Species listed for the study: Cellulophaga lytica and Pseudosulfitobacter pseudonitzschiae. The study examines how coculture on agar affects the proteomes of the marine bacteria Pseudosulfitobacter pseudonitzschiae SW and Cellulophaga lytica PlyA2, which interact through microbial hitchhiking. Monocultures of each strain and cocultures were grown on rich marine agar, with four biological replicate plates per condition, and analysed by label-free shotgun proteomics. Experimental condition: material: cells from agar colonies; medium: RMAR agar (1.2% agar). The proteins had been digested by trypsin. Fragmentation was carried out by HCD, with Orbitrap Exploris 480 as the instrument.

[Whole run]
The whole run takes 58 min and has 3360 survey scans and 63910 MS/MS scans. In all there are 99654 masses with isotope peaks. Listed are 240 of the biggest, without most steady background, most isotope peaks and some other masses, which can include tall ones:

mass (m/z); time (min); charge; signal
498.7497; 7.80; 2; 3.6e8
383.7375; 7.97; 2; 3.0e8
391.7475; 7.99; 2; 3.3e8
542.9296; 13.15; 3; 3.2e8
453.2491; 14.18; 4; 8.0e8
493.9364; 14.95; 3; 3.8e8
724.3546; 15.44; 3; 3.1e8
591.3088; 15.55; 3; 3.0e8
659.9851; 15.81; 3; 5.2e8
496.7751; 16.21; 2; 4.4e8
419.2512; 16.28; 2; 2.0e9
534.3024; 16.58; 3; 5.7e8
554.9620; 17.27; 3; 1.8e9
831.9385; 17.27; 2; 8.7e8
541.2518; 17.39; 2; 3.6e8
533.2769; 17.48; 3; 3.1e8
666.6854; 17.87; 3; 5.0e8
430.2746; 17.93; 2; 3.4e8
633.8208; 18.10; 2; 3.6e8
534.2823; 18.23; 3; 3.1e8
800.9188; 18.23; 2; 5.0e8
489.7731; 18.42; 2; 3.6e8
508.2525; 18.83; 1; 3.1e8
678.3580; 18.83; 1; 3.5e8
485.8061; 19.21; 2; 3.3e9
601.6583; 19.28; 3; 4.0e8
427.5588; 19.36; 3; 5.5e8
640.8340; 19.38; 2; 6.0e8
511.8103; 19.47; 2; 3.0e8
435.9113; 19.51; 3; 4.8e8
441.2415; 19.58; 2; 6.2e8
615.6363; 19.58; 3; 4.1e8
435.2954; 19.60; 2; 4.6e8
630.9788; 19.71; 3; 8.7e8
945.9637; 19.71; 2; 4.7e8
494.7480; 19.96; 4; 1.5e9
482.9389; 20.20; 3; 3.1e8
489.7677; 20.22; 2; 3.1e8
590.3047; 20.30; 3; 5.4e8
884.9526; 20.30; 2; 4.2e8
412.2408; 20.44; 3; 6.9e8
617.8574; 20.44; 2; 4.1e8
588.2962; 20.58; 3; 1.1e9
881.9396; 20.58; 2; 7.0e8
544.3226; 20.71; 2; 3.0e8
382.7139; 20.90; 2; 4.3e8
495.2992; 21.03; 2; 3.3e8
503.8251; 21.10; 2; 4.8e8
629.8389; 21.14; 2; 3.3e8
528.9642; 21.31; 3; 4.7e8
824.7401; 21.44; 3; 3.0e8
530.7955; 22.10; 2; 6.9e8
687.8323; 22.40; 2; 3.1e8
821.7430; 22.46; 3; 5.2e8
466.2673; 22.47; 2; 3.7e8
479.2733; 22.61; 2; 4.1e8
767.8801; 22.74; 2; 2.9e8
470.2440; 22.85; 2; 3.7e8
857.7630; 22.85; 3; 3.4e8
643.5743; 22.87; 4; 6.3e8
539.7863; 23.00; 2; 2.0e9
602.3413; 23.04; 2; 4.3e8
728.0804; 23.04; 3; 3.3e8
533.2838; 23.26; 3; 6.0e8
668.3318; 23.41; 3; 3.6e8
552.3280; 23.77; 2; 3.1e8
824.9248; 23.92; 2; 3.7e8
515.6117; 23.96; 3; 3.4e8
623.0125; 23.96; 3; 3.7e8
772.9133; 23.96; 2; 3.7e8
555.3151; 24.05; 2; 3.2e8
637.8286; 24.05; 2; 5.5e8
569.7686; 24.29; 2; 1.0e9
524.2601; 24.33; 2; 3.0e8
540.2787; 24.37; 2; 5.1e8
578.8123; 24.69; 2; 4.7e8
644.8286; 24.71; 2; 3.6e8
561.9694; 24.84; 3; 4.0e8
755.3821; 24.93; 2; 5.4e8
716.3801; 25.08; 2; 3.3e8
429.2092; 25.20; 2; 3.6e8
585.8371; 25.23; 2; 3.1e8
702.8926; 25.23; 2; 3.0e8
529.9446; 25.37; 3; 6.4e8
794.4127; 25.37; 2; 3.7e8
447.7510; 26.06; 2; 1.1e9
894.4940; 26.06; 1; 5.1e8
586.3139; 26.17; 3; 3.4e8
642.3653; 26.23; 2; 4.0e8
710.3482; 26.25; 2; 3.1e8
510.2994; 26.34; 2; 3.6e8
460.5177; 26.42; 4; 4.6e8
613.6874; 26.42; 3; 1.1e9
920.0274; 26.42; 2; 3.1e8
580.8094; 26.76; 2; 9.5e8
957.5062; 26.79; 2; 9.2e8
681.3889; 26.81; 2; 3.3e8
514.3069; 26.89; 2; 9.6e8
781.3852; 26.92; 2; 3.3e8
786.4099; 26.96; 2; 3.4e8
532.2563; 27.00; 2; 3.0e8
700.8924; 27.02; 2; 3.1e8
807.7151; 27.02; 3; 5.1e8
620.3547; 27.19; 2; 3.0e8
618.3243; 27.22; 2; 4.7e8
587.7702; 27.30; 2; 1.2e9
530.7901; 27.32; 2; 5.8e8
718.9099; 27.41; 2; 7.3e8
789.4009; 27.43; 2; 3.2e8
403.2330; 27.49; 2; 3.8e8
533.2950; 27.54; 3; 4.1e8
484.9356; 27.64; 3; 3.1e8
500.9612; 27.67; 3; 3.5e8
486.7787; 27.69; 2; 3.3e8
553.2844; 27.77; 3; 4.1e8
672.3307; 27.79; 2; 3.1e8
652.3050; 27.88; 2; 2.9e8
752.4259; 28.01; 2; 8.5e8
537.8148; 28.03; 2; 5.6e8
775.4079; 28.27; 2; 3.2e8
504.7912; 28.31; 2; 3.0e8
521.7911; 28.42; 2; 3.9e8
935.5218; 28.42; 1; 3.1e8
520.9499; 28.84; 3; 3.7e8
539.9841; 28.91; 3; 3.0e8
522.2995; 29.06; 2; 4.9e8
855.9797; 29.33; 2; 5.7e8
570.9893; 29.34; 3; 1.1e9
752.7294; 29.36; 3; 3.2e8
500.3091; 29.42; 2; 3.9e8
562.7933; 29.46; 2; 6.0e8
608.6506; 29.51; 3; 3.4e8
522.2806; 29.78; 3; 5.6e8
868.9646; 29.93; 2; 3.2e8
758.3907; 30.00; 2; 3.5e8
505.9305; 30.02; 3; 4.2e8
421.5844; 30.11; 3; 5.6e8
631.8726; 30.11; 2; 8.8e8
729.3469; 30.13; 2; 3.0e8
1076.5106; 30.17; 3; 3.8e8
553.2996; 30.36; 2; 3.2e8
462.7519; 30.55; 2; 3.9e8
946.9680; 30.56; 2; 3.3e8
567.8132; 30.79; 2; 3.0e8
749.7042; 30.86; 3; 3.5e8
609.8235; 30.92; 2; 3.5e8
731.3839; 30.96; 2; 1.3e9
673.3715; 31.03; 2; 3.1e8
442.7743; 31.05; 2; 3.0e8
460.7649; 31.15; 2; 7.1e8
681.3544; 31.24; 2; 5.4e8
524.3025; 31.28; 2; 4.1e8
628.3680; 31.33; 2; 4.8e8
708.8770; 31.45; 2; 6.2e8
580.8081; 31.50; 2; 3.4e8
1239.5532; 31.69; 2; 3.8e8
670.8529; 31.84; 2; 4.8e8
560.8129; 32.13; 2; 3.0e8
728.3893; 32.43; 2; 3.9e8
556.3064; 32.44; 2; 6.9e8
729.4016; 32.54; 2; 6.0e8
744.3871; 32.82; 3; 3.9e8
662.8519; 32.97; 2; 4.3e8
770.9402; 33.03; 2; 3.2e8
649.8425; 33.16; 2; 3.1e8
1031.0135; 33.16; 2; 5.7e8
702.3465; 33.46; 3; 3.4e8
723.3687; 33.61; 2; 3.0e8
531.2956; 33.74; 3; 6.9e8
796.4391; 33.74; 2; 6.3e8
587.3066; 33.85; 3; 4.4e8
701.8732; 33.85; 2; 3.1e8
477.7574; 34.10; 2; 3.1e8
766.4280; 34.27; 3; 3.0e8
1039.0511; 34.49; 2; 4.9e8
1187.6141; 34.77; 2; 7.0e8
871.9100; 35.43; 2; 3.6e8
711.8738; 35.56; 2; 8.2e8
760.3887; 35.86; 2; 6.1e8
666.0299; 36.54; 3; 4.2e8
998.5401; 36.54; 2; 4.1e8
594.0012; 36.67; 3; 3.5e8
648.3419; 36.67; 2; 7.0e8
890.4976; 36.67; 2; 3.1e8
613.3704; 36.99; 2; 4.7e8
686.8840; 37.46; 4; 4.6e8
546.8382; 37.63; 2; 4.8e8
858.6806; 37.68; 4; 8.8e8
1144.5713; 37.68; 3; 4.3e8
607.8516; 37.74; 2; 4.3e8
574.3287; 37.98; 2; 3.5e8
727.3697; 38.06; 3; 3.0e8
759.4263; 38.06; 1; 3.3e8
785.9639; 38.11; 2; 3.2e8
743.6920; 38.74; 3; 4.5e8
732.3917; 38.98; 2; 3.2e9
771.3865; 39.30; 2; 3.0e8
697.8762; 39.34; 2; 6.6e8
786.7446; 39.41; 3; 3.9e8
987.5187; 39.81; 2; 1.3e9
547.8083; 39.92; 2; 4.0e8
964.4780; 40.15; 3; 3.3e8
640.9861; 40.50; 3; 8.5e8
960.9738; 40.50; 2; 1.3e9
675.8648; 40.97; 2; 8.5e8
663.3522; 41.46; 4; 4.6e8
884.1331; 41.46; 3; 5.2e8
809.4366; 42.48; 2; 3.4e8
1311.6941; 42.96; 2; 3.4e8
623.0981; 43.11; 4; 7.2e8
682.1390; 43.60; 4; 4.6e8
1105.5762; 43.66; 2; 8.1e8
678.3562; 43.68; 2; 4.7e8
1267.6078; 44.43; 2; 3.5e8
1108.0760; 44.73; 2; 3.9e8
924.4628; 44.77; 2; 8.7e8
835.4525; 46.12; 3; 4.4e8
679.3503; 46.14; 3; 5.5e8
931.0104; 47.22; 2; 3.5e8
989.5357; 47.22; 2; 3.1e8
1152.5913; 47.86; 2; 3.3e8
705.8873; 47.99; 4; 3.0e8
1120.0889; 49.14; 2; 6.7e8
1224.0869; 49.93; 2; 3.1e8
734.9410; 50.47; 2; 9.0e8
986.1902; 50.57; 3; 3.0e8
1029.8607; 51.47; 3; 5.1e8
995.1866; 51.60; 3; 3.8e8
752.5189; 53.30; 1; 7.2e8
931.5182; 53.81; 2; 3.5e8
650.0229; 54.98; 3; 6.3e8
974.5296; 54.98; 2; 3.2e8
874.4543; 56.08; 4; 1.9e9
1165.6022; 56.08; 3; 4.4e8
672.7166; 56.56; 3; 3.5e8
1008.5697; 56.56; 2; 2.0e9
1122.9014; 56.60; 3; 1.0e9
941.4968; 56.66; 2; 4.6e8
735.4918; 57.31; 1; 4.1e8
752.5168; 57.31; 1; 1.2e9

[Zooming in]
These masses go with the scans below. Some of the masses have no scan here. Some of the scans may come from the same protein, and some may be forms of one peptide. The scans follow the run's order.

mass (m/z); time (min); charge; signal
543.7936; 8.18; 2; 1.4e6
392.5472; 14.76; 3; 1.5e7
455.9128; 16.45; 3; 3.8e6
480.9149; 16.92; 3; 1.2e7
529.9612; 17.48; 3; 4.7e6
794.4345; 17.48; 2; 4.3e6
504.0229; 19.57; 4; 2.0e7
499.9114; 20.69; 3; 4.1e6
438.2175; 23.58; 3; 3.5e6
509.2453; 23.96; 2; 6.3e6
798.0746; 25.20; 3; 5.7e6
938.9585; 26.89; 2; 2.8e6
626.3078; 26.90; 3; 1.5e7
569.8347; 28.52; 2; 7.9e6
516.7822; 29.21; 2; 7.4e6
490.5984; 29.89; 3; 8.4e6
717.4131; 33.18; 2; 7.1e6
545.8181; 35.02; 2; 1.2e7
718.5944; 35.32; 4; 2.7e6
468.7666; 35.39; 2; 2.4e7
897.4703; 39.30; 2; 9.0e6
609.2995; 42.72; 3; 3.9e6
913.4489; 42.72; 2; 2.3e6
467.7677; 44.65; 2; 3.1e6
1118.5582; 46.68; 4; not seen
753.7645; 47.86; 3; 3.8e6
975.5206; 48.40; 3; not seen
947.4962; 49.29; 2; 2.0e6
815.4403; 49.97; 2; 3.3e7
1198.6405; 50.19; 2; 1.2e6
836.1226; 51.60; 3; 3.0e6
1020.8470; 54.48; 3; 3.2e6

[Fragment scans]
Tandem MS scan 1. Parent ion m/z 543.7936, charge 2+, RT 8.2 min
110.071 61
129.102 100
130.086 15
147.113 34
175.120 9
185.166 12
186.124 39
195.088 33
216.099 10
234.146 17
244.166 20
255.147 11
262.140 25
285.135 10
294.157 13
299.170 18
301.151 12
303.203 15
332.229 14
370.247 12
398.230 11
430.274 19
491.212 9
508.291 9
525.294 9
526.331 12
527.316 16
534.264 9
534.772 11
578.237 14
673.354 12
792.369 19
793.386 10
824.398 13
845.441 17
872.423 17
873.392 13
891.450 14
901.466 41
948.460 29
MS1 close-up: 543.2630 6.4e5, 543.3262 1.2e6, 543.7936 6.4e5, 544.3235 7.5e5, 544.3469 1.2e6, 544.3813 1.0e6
Identified fragments:
129.102 y1-H2O
901.466 y8
186.124 b2
147.113 y1
234.146 y2
130.086 y1-NH3
301.151 b3
673.354 y6
Candidates, best first:
1) GKDLNEPVSK - almost certain

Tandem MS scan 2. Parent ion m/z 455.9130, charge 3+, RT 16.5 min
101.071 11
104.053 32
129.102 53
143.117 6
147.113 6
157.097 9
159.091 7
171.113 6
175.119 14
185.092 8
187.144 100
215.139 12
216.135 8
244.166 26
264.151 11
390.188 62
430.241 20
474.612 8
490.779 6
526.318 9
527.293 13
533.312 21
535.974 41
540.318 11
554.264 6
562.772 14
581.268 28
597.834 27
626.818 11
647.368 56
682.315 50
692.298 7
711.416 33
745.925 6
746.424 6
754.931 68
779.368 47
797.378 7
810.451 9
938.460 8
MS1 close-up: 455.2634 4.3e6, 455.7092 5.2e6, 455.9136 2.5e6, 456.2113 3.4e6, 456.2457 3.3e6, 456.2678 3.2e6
Identified fragments:
129.102 y1-H2O
562.772 y9++
101.071 imm. Q
626.818 y10++
938.460 y8
159.091 imm. W
554.264 y9-NH3++
147.113 y1
Candidates, best first:
1) IKWSQEKDGFK - highly likely

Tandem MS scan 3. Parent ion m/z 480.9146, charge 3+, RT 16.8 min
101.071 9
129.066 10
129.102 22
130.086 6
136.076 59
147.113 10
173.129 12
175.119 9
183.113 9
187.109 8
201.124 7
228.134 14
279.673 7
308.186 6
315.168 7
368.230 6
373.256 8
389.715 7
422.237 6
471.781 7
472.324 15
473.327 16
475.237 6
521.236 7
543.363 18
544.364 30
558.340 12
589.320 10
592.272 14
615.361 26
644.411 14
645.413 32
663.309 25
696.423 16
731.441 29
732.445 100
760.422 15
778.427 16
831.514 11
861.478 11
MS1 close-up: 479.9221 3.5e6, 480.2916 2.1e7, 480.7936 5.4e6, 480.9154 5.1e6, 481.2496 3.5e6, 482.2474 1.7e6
Identified fragments:
136.076 imm. Y
129.102 y1-H2O
147.113 y1
521.236 b4
475.237 precursor-NH3+++
130.086 y1-NH3
Candidates, best first:
1) NYKDPTWFNKK - about even
Probable second peptide in the scan: GAVSTAVVVR/2 at m/z 479.79, with b2 129.066, y1 175.119, b3 228.134, b4 315.168, y3 373.256, y4 472.324, y5 543.363, y6 644.411, y7 731.441

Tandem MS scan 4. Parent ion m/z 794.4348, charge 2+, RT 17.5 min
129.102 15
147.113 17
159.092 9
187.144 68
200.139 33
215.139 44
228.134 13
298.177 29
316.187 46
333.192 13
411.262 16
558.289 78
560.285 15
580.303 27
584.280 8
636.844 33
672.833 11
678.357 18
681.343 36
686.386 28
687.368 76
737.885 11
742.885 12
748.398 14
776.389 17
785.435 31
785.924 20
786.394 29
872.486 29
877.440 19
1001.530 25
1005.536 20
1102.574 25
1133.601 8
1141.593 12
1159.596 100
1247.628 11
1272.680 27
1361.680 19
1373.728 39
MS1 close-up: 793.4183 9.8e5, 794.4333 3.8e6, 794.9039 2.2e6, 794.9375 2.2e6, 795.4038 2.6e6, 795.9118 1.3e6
Identified fragments:
1159.596 y11
558.289 y5
687.368 y13++
187.144 a2
316.187 b3
215.139 b2
1373.728 y13
636.844 y12++
785.435 precursor-H2O++
298.177 b3-H2O
872.486 y8
686.386 y6
580.303 y11++
1272.680 y12
1001.530 y9
1102.574 y10
785.924 precursor-NH3++
678.357 y13-H2O++
147.113 y1
411.262 b4-H2O
129.102 y1-H2O
1141.593 y11-H2O
Candidates, best first:
1) TITIGTESVKPGQEK - almost certain

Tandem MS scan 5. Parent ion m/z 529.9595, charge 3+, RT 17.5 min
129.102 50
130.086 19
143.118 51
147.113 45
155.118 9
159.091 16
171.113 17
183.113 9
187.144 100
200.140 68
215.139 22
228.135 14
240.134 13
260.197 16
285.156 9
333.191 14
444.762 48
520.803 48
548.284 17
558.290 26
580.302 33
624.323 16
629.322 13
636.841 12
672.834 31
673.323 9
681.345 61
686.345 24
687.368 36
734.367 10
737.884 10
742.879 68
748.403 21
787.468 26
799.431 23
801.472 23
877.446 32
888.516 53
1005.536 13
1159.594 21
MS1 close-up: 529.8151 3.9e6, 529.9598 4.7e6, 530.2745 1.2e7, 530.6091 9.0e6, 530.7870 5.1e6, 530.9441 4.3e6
The same neutral mass as scan 4, at another charge and at about the same time. Recurring here: that scan's b2, y1, y5, y11, y11++, y12++ and y13++.
Identified fragments:
187.144 a2
129.102 y1-H2O
147.113 y1
687.368 y13++
580.302 y11++
558.290 y5
215.139 b2
1159.594 y11
130.086 y1-NH3
636.841 y12++
Candidates, best first:
1) TITIGTESVKPGQEK - highly likely
Probable second peptide in the scan: NINNQKESLNTWK/3 at m/z 530.27, with b2 228.135, y2 333.191, y4 548.284, y6 748.403, y7 877.446, y8 1005.536

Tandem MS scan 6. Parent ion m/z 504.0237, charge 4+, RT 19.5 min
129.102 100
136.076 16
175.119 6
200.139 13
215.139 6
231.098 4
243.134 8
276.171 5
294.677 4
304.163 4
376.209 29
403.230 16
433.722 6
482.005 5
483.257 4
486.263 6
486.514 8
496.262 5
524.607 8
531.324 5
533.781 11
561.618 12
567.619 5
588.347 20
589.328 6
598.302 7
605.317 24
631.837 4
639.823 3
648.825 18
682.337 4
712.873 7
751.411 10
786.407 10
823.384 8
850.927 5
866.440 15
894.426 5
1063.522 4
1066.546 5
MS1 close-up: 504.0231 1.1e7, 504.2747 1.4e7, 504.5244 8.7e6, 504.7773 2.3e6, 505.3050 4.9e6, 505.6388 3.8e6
Identified fragments: none made
Candidates, best first: unknown

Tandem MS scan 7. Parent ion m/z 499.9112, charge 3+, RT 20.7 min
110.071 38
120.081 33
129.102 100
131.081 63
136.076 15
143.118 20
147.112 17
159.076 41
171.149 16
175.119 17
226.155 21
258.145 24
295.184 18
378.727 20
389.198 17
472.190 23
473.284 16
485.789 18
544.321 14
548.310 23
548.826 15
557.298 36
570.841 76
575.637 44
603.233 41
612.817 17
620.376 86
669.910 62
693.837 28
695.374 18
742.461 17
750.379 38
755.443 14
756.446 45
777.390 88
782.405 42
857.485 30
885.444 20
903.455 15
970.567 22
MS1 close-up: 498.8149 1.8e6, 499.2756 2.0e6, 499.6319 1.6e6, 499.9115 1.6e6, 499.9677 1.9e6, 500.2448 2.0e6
Identified fragments:
129.102 y1-H2O
782.405 y7
603.233 b5
110.071 imm. H
120.081 imm. F
548.310 y5
472.190 b4
695.374 y6
147.112 y1
136.076 imm. Y
Candidates, best first:
1) GHYNMISFTDGKK - almost certain

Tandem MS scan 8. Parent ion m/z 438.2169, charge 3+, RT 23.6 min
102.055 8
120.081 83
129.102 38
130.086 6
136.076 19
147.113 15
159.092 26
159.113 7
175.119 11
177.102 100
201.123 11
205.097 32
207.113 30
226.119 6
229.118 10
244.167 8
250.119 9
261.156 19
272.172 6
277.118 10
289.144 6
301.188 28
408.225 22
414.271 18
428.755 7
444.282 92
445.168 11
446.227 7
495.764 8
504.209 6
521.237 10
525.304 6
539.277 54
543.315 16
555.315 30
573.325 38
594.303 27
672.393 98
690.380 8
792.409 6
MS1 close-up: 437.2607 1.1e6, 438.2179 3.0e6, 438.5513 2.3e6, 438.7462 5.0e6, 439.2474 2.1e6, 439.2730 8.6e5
Identified fragments:
120.081 imm. F
129.102 y1-H2O
594.303 y4
159.092 imm. W
408.225 y3
136.076 imm. Y
261.156 y2
147.113 y1
521.237 b4
250.119 a2
504.209 b4-NH3
289.144 y4-NH3++
130.086 y1-NH3
792.409 y6
Candidates, best first:
1) NYKDPTWFNK - almost certain

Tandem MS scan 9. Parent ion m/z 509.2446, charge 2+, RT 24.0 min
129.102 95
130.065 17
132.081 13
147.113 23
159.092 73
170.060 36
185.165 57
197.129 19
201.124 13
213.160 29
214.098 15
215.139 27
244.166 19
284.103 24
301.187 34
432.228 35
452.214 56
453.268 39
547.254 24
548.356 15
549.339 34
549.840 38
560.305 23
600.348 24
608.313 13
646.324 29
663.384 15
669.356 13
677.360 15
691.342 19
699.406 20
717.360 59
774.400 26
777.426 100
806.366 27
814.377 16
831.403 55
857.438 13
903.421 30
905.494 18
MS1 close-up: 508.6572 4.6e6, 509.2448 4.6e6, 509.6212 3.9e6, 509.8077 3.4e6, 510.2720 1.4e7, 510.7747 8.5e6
Identified fragments:
129.102 y1-H2O
159.092 imm. W
717.360 y7
831.403 y8
432.228 y4
301.187 y3
646.324 y6
547.254 y5
284.103 b2-NH3
147.113 y1
244.166 y2
814.377 y8-NH3
Candidates, best first:
1) WNAVDMGPK - almost certain

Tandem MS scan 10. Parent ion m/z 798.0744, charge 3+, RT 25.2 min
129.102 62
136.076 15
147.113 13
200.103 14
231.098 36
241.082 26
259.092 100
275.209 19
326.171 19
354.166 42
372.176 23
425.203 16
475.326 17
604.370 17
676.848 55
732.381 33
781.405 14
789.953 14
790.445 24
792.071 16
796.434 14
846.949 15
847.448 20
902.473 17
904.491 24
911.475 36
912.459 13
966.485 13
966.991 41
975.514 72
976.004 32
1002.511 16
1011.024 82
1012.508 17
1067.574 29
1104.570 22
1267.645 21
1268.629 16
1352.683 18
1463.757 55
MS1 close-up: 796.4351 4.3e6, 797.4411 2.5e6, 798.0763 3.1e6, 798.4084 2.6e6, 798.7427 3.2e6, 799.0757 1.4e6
Identified fragments:
259.092 b2
1011.024 y17++
129.102 y1-H2O
1463.757 y12
354.166 b3-H2O
966.991 y16-NH3++
911.475 y15++
231.098 a2
732.381 y12++
1067.574 y18++
241.082 b2-H2O
904.491 y7
790.445 y6
372.176 b3
1104.570 y9
1267.645 y10
847.448 y14++ M+1
275.209 y2
604.370 y5
475.326 y4
902.473 y15-H2O++
425.203 b4-H2O
792.071 precursor-H2O+++
1002.511 y17-NH3++
136.076 imm. Y
846.949 y14++
796.434 y13++
200.103 int. AQ
147.113 y1
Candidates, best first:
1) EEIAQETKPVYEANWESIKK - almost certain

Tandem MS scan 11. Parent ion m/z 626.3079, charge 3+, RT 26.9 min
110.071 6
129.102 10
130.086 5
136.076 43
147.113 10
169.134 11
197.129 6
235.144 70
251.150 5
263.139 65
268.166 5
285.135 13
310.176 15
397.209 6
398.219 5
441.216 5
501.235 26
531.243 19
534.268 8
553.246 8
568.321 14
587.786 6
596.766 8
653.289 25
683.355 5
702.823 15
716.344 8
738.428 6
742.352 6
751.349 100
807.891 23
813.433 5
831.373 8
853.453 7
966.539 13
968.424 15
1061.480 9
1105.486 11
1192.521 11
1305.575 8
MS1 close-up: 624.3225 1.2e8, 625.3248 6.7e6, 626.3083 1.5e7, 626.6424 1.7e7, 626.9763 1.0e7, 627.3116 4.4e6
Identified fragments:
751.349 y13++
235.144 a2
263.139 b2
136.076 imm. Y
501.235 y13+++
653.289 y11++
807.891 y14++
310.176 y2
702.823 y12++
968.424 y8
1105.486 y9
169.134 int. PV-CO
147.113 y1
129.102 y1-H2O
553.246 y9++
831.373 y7
716.344 y6
1305.575 y11
534.268 int. PVAEH
197.129 int. PV
110.071 imm. H
397.209 int. PVAE
441.216 y3
268.166 int. PVA
130.086 y1-NH3
Candidates, best first:
1) YVIPVAEHHDGFAMYK - almost certain

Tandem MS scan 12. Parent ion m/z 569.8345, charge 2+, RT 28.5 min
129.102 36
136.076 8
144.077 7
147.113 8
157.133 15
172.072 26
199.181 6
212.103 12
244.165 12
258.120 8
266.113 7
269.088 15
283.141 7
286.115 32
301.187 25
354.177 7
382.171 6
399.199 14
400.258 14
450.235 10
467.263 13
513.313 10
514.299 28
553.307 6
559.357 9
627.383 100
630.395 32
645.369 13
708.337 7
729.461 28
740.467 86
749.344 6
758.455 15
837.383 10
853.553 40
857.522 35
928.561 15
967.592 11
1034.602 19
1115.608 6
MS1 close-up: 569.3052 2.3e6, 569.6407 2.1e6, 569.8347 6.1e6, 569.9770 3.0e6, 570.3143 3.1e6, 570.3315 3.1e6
Identified fragments:
627.383 y6
740.467 y7
853.553 y8
129.102 y1-H2O
286.115 b3
514.299 y5
172.072 b2
301.187 y3
269.088 b3-NH3
399.199 b4
400.258 y4
244.165 y2
967.592 y9
258.120 a3
147.113 y1
144.077 a2
382.171 b4-NH3
Candidates, best first:
1) NGNLLLNVGPK - almost certain

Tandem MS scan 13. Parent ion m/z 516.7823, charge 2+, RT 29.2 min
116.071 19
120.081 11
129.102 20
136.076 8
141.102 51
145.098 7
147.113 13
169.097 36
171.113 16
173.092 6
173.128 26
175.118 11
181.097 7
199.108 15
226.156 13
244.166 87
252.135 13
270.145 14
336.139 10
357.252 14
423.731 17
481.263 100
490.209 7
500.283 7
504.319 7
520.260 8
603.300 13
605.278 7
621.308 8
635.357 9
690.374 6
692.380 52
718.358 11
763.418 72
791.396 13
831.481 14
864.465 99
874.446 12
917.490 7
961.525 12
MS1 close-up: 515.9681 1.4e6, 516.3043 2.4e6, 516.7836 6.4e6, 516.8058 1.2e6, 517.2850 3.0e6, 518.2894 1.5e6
Identified fragments:
481.263 y9++
864.465 y8
244.166 y2
763.418 y7
692.380 y6
141.102 a2
169.097 b2
129.102 y1-H2O
423.731 y8-H2O++
171.113 int. PT-CO
199.108 int. PT
270.145 b3
357.252 y3
252.135 b3-H2O
226.156 y2-H2O
147.113 y1
961.525 y9
120.081 imm. F
336.139 int. GMF
635.357 y5
145.098 int. TA-CO
504.319 y4
181.097 int. PT-H2O
605.278 int. PTAGMF
173.092 int. TA
Candidates, best first:
1) APTAGMFLPK - almost certain

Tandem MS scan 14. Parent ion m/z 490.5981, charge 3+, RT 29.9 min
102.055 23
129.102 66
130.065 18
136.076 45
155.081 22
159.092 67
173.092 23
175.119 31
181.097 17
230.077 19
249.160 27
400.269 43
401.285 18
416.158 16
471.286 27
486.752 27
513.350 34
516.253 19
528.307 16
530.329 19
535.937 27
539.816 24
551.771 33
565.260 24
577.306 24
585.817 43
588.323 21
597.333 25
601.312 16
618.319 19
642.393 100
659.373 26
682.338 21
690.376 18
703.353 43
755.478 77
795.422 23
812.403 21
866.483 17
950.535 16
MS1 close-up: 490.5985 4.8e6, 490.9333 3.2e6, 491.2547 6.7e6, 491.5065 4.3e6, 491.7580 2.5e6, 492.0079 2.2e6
Identified fragments: none made
Candidates, best first: unknown

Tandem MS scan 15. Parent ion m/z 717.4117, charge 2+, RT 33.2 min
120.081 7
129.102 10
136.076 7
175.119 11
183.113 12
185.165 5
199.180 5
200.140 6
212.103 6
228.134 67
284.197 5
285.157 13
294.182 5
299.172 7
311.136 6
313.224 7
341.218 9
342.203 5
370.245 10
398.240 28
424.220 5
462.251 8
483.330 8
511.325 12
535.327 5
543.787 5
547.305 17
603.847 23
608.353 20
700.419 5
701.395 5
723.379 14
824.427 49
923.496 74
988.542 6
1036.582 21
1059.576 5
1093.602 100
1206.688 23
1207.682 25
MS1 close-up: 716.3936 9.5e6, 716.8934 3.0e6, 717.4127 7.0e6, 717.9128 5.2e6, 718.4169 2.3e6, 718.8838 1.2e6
Identified fragments:
1093.602 y10
923.496 y8
228.134 b3
824.427 y7
398.240 b5
1207.682 y11 M+1
603.847 y11++
1206.688 y11
1036.582 y9
608.353 y5
547.305 y10++
723.379 y6
511.325 b6
175.119 y1
370.245 a5
341.218 b4
483.330 a6
462.251 y8++
313.224 a4
120.081 imm. F
200.140 a3
284.197 int. AVI
Candidates, best first:
1) GAVIGIVTDAFSKR - almost certain

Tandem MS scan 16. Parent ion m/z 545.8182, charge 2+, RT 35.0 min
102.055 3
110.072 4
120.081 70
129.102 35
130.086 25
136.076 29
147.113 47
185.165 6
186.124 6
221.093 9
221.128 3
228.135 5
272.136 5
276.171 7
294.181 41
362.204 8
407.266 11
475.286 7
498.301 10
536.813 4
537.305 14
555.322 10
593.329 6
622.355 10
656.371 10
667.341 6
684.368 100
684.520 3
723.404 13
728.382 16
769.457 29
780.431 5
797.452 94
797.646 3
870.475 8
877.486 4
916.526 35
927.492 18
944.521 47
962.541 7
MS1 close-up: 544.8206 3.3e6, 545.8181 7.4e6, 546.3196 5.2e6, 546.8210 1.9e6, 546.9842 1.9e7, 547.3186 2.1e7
Identified fragments:
684.368 b6
797.452 b7
120.081 imm. F
147.113 y1
944.521 b8
294.181 y2
129.102 y1-H2O
916.526 a8
769.457 a7
130.086 y1-NH3
927.492 b8-NH3
537.305 precursor-NH3++
407.266 y3
656.371 a6
498.301 b4
555.322 b5
276.171 y2-H2O
593.329 y5
667.341 b6-NH3
780.431 b7-NH3
272.136 b2
536.813 precursor-H2O++
102.055 imm. E
Candidates, best first:
1) RDILGELFK - almost certain
Probable second peptide in the scan: YGFTFLNTK/2 at m/z 545.78, with b2 221.093, y3 362.204, y4 475.286, y5 622.355, y6 723.404, y7 870.475

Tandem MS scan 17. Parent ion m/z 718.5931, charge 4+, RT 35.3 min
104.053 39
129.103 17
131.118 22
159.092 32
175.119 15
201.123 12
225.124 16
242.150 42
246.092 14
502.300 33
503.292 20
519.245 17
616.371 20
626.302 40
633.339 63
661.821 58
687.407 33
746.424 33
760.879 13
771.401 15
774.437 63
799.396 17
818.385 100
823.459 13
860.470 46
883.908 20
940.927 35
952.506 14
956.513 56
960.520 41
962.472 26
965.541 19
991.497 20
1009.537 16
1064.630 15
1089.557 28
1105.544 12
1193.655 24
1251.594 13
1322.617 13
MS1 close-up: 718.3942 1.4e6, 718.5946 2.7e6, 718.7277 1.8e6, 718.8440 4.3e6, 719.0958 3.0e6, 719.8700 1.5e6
Identified fragments: none made
Candidates, best first: none found
Seems to contain ions of: LQGPLAKGEAVEWSALDAAVK/3 at m/z 718.39, with b2 242.150, y7 687.407, y8 774.437, y9 960.520, b10 965.541, y10 1089.557, b12 1193.655

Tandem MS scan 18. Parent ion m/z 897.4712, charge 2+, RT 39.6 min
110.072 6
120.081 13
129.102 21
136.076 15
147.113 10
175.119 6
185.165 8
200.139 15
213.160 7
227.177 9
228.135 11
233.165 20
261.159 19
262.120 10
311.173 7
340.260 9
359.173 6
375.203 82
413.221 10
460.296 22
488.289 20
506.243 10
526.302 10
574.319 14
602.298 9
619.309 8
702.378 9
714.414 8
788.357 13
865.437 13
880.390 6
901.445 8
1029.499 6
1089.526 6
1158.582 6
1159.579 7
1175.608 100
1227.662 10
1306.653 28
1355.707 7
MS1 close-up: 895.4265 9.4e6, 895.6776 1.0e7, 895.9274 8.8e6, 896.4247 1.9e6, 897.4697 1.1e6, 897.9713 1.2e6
Identified fragments:
1175.608 y10
375.203 b3
1306.653 y11
129.102 y1-H2O
488.289 b4
233.165 a2
261.159 b2
200.139 int. NI-CO
136.076 imm. Y
574.319 y5
120.081 imm. F
865.437 y7
228.135 int. NI
147.113 y1
262.120 int. FN
506.243 int. FNIM
602.298 b5-NH3
702.378 y6
311.173 int. PNV
1159.579 y10-NH3 M+1
1158.582 y10-NH3
359.173 int. NIM
Candidates, best first:
1) LFNIMPNVYQADLQK - almost certain

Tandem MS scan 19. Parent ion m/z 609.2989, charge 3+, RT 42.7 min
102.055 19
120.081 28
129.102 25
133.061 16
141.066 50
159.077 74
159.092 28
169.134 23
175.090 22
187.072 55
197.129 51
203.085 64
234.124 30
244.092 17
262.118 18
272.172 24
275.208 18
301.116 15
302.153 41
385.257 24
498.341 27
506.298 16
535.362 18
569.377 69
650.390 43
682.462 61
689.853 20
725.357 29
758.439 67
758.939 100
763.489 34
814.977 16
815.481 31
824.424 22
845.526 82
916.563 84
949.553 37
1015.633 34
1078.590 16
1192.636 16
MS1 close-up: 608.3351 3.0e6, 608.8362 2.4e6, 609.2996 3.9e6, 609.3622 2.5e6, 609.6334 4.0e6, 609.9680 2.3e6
Identified fragments:
159.077 a2
187.072 b2
650.390 y5
949.553 y7
120.081 imm. F
159.092 imm. W
129.102 y1-H2O
689.853 y11++
102.055 imm. E
535.362 y4
275.208 y2
1192.636 y9
1078.590 y8
301.116 b3
Candidates, best first:
1) GENFDANEWIDLFKK - almost certain
Probable second peptide in the scan: MAVAYLALLPR/2 at m/z 609.36, with b2 203.085, y2 272.172, b3 302.153, y3 385.257, y4 498.341, y5 569.377, y6 682.462, y7 845.526, y8 916.563, y9 1015.633

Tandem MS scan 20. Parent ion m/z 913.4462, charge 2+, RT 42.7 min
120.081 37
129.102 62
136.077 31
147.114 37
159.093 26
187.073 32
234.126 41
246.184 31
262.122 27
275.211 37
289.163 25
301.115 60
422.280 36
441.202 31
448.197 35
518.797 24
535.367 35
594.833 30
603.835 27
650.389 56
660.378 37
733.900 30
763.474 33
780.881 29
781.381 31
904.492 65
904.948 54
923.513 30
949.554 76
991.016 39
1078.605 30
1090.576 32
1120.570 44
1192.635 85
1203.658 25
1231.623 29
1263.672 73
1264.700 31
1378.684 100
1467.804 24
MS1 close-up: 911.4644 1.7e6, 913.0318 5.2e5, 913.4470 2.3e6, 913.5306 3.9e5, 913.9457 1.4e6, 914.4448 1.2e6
Same neutral mass as scan 19, at another charge and at about the same time. Recurring here: that scan's b2, b3, y2, y4, y5, y7, y8 and y9.
Identified fragments:
1378.684 y11
1192.635 y9
949.554 y7
1263.672 y10
129.102 y1-H2O
301.115 b3
650.389 y5
234.126 int. NF-CO
120.081 imm. F
147.114 y1
275.211 y2
422.280 y3
535.367 y4
763.474 y6
187.073 b2
1078.605 y8
262.122 int. NF
159.093 imm. W
Candidates, best first:
1) GENFDANEWIDLFKK - almost certain

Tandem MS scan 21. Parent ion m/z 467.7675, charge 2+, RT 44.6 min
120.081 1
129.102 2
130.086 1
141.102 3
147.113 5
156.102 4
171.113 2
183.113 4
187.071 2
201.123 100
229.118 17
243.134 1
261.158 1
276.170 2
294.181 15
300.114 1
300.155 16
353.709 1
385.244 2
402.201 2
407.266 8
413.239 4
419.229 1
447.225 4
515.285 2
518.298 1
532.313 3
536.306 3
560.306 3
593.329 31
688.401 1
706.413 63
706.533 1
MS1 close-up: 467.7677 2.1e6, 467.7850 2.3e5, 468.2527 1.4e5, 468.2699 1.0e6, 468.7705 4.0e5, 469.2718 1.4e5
Compared with scan 16, this peptide measures about 156.10 Da lighter. The peaks in common include that scan's y1, y2, y3 and y5.
Identified fragments:
201.123 a2
706.413 y6
593.329 y5
229.118 b2
300.155 int. LGE
294.181 y2
407.266 y3
147.113 y1
413.239 int. ILGE
447.225 int. GELF
536.306 y4
129.102 y1-H2O
171.113 int. LG
276.170 y2-H2O
187.071 int. GE
261.158 int. LF
120.081 imm. F
688.401 y6-H2O
130.086 y1-NH3
518.298 y4-H2O
243.134 int. EL
353.709 y6++
Candidates, best first:
1) DILGELFK - almost certain

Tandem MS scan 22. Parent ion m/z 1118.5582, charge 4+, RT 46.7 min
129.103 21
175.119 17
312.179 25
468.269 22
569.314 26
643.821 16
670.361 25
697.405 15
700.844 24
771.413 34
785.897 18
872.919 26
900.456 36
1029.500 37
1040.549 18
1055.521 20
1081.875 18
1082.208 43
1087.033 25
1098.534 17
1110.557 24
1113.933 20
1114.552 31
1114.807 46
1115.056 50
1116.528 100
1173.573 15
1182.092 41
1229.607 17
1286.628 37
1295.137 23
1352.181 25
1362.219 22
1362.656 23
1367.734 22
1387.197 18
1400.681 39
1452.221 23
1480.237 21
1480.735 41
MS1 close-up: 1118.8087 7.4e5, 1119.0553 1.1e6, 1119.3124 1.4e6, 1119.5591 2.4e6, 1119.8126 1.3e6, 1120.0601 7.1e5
Identified fragments: none made
Candidates, best first: none found

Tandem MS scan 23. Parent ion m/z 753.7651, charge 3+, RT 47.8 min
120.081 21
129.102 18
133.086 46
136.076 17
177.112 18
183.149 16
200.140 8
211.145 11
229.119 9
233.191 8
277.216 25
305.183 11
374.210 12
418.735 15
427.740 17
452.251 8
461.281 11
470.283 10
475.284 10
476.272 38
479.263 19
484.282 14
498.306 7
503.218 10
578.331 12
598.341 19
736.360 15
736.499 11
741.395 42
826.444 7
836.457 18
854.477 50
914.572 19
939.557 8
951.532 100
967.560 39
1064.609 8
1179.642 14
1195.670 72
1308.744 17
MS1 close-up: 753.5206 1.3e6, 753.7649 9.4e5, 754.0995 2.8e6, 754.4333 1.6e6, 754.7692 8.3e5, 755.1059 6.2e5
Identified fragments:
951.532 y8
1195.670 b11
854.477 b8
741.395 y6
967.560 b9
476.272 y8++
120.081 imm. F
479.263 y4
598.341 b11++
129.102 y1-H2O
836.457 b8-H2O
136.076 imm. Y
1308.744 b12
427.740 b8++
183.149 int. LP-CO
418.735 b8-H2O++
1179.642 y10
484.282 b9++
374.210 int. PIY
578.331 y5
211.145 int. LP
229.119 b2
1064.609 y9
200.140 y2-H2O
498.306 b4
Candidates, best first:
1) IDRLPTGTIIDIPIYVFNAK - almost certain

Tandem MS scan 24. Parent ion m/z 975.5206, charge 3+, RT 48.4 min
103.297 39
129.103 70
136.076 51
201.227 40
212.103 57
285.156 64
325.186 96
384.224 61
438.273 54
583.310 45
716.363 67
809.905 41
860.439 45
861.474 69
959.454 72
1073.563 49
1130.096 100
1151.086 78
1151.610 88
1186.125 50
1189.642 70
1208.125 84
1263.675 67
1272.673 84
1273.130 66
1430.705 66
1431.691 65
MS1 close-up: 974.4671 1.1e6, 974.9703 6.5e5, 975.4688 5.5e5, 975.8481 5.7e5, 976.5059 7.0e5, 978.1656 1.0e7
Identified fragments: none made
Candidates, best first: no peptide assigned

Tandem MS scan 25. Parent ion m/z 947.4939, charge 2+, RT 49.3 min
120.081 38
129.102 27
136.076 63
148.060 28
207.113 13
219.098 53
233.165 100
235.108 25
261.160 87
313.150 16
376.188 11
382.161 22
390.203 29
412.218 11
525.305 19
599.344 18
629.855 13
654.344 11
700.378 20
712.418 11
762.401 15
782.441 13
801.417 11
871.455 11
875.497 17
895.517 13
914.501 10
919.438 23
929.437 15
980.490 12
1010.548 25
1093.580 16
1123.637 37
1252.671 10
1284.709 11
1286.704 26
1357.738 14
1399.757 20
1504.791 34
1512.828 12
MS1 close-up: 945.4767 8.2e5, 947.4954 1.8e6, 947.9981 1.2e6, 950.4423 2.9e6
Identified fragments:
233.165 a2
261.160 b2
136.076 imm. Y
219.098 y2
120.081 imm. F
1504.791 y13
390.203 b3
148.060 y1
235.108 int. YA
382.161 y3
1399.757 b12
700.378 b12++
525.305 int. PNTVL
1093.580 y9
313.150 int. PNT
207.113 int. YA-CO
1512.828 b13
980.490 y8
412.218 int. PNTV
1284.709 b11
801.417 b7
914.501 b8
Candidates, best first:
1) FLEPNTVLKELDLYAE - almost certain

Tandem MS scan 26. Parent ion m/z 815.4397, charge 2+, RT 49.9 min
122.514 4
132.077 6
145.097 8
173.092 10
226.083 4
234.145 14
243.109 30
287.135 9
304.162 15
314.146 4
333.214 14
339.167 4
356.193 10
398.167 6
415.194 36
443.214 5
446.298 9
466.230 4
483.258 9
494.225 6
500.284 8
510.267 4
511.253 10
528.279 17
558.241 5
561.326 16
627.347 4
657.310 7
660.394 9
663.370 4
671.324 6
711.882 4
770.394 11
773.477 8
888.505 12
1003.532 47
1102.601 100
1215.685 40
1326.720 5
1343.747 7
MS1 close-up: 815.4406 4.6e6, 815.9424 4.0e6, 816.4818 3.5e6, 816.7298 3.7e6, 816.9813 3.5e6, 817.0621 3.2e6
Identified fragments:
1102.601 y10
1003.532 y9
1215.685 y11
415.194 b4
243.109 int. NQ
528.279 b5
561.326 y5
234.145 y2
333.214 y3
888.505 y8
511.253 b5-NH3
356.193 int. NQI
173.092 b2
446.298 y4
287.135 b3
660.394 y6
145.097 a2
500.284 a5
773.477 y7
1343.747 y12
398.167 b4-NH3
443.214 int. IVDD
1326.720 y12-NH3
510.267 b5-H2O
663.370 y12-H2O++
314.146 int. ANQ
627.347 b6
Candidates, best first:
1) TANQIVDDLVDIVSK - almost certain

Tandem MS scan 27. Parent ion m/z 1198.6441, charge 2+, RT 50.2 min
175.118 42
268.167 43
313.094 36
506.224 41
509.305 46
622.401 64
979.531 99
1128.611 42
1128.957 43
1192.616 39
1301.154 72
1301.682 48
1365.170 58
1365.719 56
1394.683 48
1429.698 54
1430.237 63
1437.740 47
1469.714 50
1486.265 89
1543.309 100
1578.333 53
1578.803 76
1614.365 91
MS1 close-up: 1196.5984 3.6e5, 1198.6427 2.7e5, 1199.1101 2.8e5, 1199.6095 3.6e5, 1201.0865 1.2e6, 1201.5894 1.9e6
Identified fragments: none made
Candidates, best first: unknown

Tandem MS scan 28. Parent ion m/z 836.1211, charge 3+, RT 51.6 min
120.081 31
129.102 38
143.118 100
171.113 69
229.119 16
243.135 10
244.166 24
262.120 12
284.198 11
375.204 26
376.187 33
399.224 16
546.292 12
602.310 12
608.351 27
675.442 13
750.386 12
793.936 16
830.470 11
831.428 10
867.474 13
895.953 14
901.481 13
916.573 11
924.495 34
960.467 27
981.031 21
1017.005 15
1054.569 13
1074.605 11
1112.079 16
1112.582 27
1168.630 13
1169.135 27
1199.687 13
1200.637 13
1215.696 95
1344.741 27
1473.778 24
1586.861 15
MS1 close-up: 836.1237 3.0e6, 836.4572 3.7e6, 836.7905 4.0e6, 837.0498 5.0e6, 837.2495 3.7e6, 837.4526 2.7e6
Identified fragments:
143.118 a2
1215.696 y11
171.113 b2
129.102 y1-H2O
924.495 y16++
376.187 int. LDF
120.081 imm. F
608.351 y11++
1169.135 y20++ M+1
1344.741 y12
1112.582 y19++ M+1
375.204 int. FIN
1473.778 y13
981.031 y17++
229.119 int. LD
793.936 y14++
399.224 b4
1112.079 y19++
1586.861 y14
1168.630 y20++
867.474 y15++
1054.569 y18++
675.442 y6
546.292 b5
262.120 int. NF
284.198 b3
243.135 int. LE
Candidates, best first:
1) AVLDFINFLEEPSDLQSSILKK - almost certain

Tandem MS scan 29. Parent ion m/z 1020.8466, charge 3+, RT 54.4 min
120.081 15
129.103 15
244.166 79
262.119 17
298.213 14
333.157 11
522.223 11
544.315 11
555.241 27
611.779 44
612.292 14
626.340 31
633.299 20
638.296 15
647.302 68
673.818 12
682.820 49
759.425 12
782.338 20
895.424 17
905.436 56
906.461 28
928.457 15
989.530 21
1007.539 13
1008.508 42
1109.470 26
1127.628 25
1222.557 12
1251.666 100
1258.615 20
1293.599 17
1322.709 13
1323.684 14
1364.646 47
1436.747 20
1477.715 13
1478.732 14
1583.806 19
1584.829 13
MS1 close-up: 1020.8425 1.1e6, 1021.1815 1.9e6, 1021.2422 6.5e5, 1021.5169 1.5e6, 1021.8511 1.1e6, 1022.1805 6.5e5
Identified fragments:
1251.666 y11
244.166 y2
647.302 b12++
905.436 b17++
682.820 b13++
1364.646 b13
611.779 b11++
626.340 y11++
555.241 b10++
1109.470 b10
989.530 y9-H2O
633.299 b6-NH3
1436.747 y13
1583.806 y14
1293.599 b12
262.119 int. FN
120.081 imm. F
129.103 y1-H2O
638.296 b12-H2O++
1322.709 y12
1477.715 b14
1007.539 y9
673.818 b13-H2O++
1222.557 b11
759.425 y7
522.223 b5
333.157 int. FNA
Candidates, best first:
1) YTAADKNSEELAAIFNAPFTFSSDLIPK - highly likely

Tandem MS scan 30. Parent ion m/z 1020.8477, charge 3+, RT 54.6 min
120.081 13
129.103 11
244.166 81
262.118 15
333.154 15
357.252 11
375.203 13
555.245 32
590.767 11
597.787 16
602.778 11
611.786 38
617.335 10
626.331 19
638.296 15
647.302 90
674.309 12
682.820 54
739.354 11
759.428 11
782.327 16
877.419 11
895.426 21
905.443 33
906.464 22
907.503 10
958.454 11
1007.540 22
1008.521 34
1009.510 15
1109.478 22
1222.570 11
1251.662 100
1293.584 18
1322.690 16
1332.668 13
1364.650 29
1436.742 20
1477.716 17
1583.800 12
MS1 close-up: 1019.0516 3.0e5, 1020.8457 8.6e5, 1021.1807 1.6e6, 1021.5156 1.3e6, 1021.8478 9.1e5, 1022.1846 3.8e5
The same precursor as scan 29 and at about the same time. The peaks in common include that scan's y2, y7, y9, y11, y11++, y12, y13 and y14.
Identified fragments:
1251.662 y11
647.302 b12++
244.166 y2
682.820 b13++
611.786 b11++
905.443 b17++
555.245 b10++
1364.650 b13
1007.540 y9
1109.478 b10
1436.742 y13
626.331 y11++
1293.584 b12
1477.716 b14
1322.690 y12
638.296 b12-H2O++
262.118 int. FN
333.154 int. FNA
375.203 int. IFN
120.081 imm. F
674.309 b13-NH3++
1583.800 y14
602.778 b11-H2O++
1222.570 b11
357.252 y3
129.103 y1-H2O
739.354 b14++
759.428 y7
617.335 y11-H2O++
Candidates, best first:
1) YTAADKNSEELAAIFNAPFTFSSDLIPK - highly likely

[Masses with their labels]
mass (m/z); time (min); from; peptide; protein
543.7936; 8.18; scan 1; GKDLNEPVSK; alpha-L-fucosidase (F0R9F5)
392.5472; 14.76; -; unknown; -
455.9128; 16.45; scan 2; IKWSQEKDGFK; alpha-L-fucosidase (F0R9F5)
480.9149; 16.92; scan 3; NYKDPTWFNKK (uncertain); alpha-L-fucosidase (F0R9F5), if the peptide is right
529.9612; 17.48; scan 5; TITIGTESVKPGQEK; Succinylglutamate desuccinylase/aspartoacylase (F0RHW7)
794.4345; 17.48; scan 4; TITIGTESVKPGQEK; Succinylglutamate desuccinylase/aspartoacylase (F0RHW7)
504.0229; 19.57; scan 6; unknown; -
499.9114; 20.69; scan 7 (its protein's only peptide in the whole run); GHYNMISFTDGKK; ApaG domain protein (F0RB67) (rests on one peptide)
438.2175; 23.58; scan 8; NYKDPTWFNK; alpha-L-fucosidase (F0R9F5)
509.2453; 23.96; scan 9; WNAVDMGPK; alpha-L-fucosidase (F0R9F5)
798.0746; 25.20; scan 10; EEIAQETKPVYEANWESIKK; alpha-L-fucosidase (F0R9F5)
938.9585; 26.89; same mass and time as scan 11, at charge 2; YVIPVAEHHDGFAMYK; alpha-L-fucosidase (F0R9F5)
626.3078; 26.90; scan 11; YVIPVAEHHDGFAMYK; alpha-L-fucosidase (F0R9F5)
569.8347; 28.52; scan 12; NGNLLLNVGPK; alpha-L-fucosidase (F0R9F5)
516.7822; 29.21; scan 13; APTAGMFLPK; Succinylglutamate desuccinylase/aspartoacylase (F0RHW7)
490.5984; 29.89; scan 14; unknown; -
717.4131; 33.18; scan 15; GAVIGIVTDAFSKR; Succinylglutamate desuccinylase/aspartoacylase (F0RHW7)
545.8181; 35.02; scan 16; RDILGELFK; alpha-L-fucosidase (F0R9F5)
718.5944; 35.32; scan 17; unknown; -
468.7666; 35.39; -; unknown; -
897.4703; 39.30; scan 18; LFNIMPNVYQADLQK; Efflux transporter, RND family, MFP subunit (F0RA95)
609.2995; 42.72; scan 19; GENFDANEWIDLFKK; alpha-L-fucosidase (F0R9F5)
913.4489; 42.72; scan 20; GENFDANEWIDLFKK; alpha-L-fucosidase (F0R9F5)
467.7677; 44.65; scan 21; DILGELFK; alpha-L-fucosidase (F0R9F5)
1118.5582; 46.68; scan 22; unknown; -
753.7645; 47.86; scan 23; IDRLPTGTIIDIPIYVFNAK; Succinylglutamate desuccinylase/aspartoacylase (F0RHW7)
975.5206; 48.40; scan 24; unknown; -
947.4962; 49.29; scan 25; FLEPNTVLKELDLYAE; Efflux transporter, RND family, MFP subunit (F0RA95)
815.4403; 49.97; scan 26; TANQIVDDLVDIVSK; alpha-L-fucosidase (F0R9F5)
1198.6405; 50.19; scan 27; unknown; -
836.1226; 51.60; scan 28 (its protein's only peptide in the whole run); AVLDFINFLEEPSDLQSSILKK; Peptidase M14 carboxypeptidase A (F0RCR5) (rests on one peptide)
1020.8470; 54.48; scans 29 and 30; YTAADKNSEELAAIFNAPFTFSSDLIPK; Succinylglutamate desuccinylase/aspartoacylase (F0RHW7)

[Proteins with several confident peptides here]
- Scans 1, 2, 8, 9, 10, 11, 12, 16, 19, 20, 21 and 26: 11 peptides of alpha-L-fucosidase (Celly_0442, F0R9F5). These scans cover residues 29-58, 130-144, 149-164, 170-187, 230-239, 349-374 and 486-496 of its 515 residues. Scan 3 may belong here too.
- Scans 4, 5, 13, 15, 23, 29 and 30: 5 peptides of Succinylglutamate desuccinylase/aspartoacylase (Celly_1404, F0RHW7). These scans cover residues 9-23, 29-48, 160-187, 257-266 and 276-289 of its 324 residues.
- Scans 18 and 25: 2 peptides of Efflux transporter, RND family, MFP subunit (Celly_1615, F0RA95). These scans cover residues 85-99 and 345-360 of its 360 residues.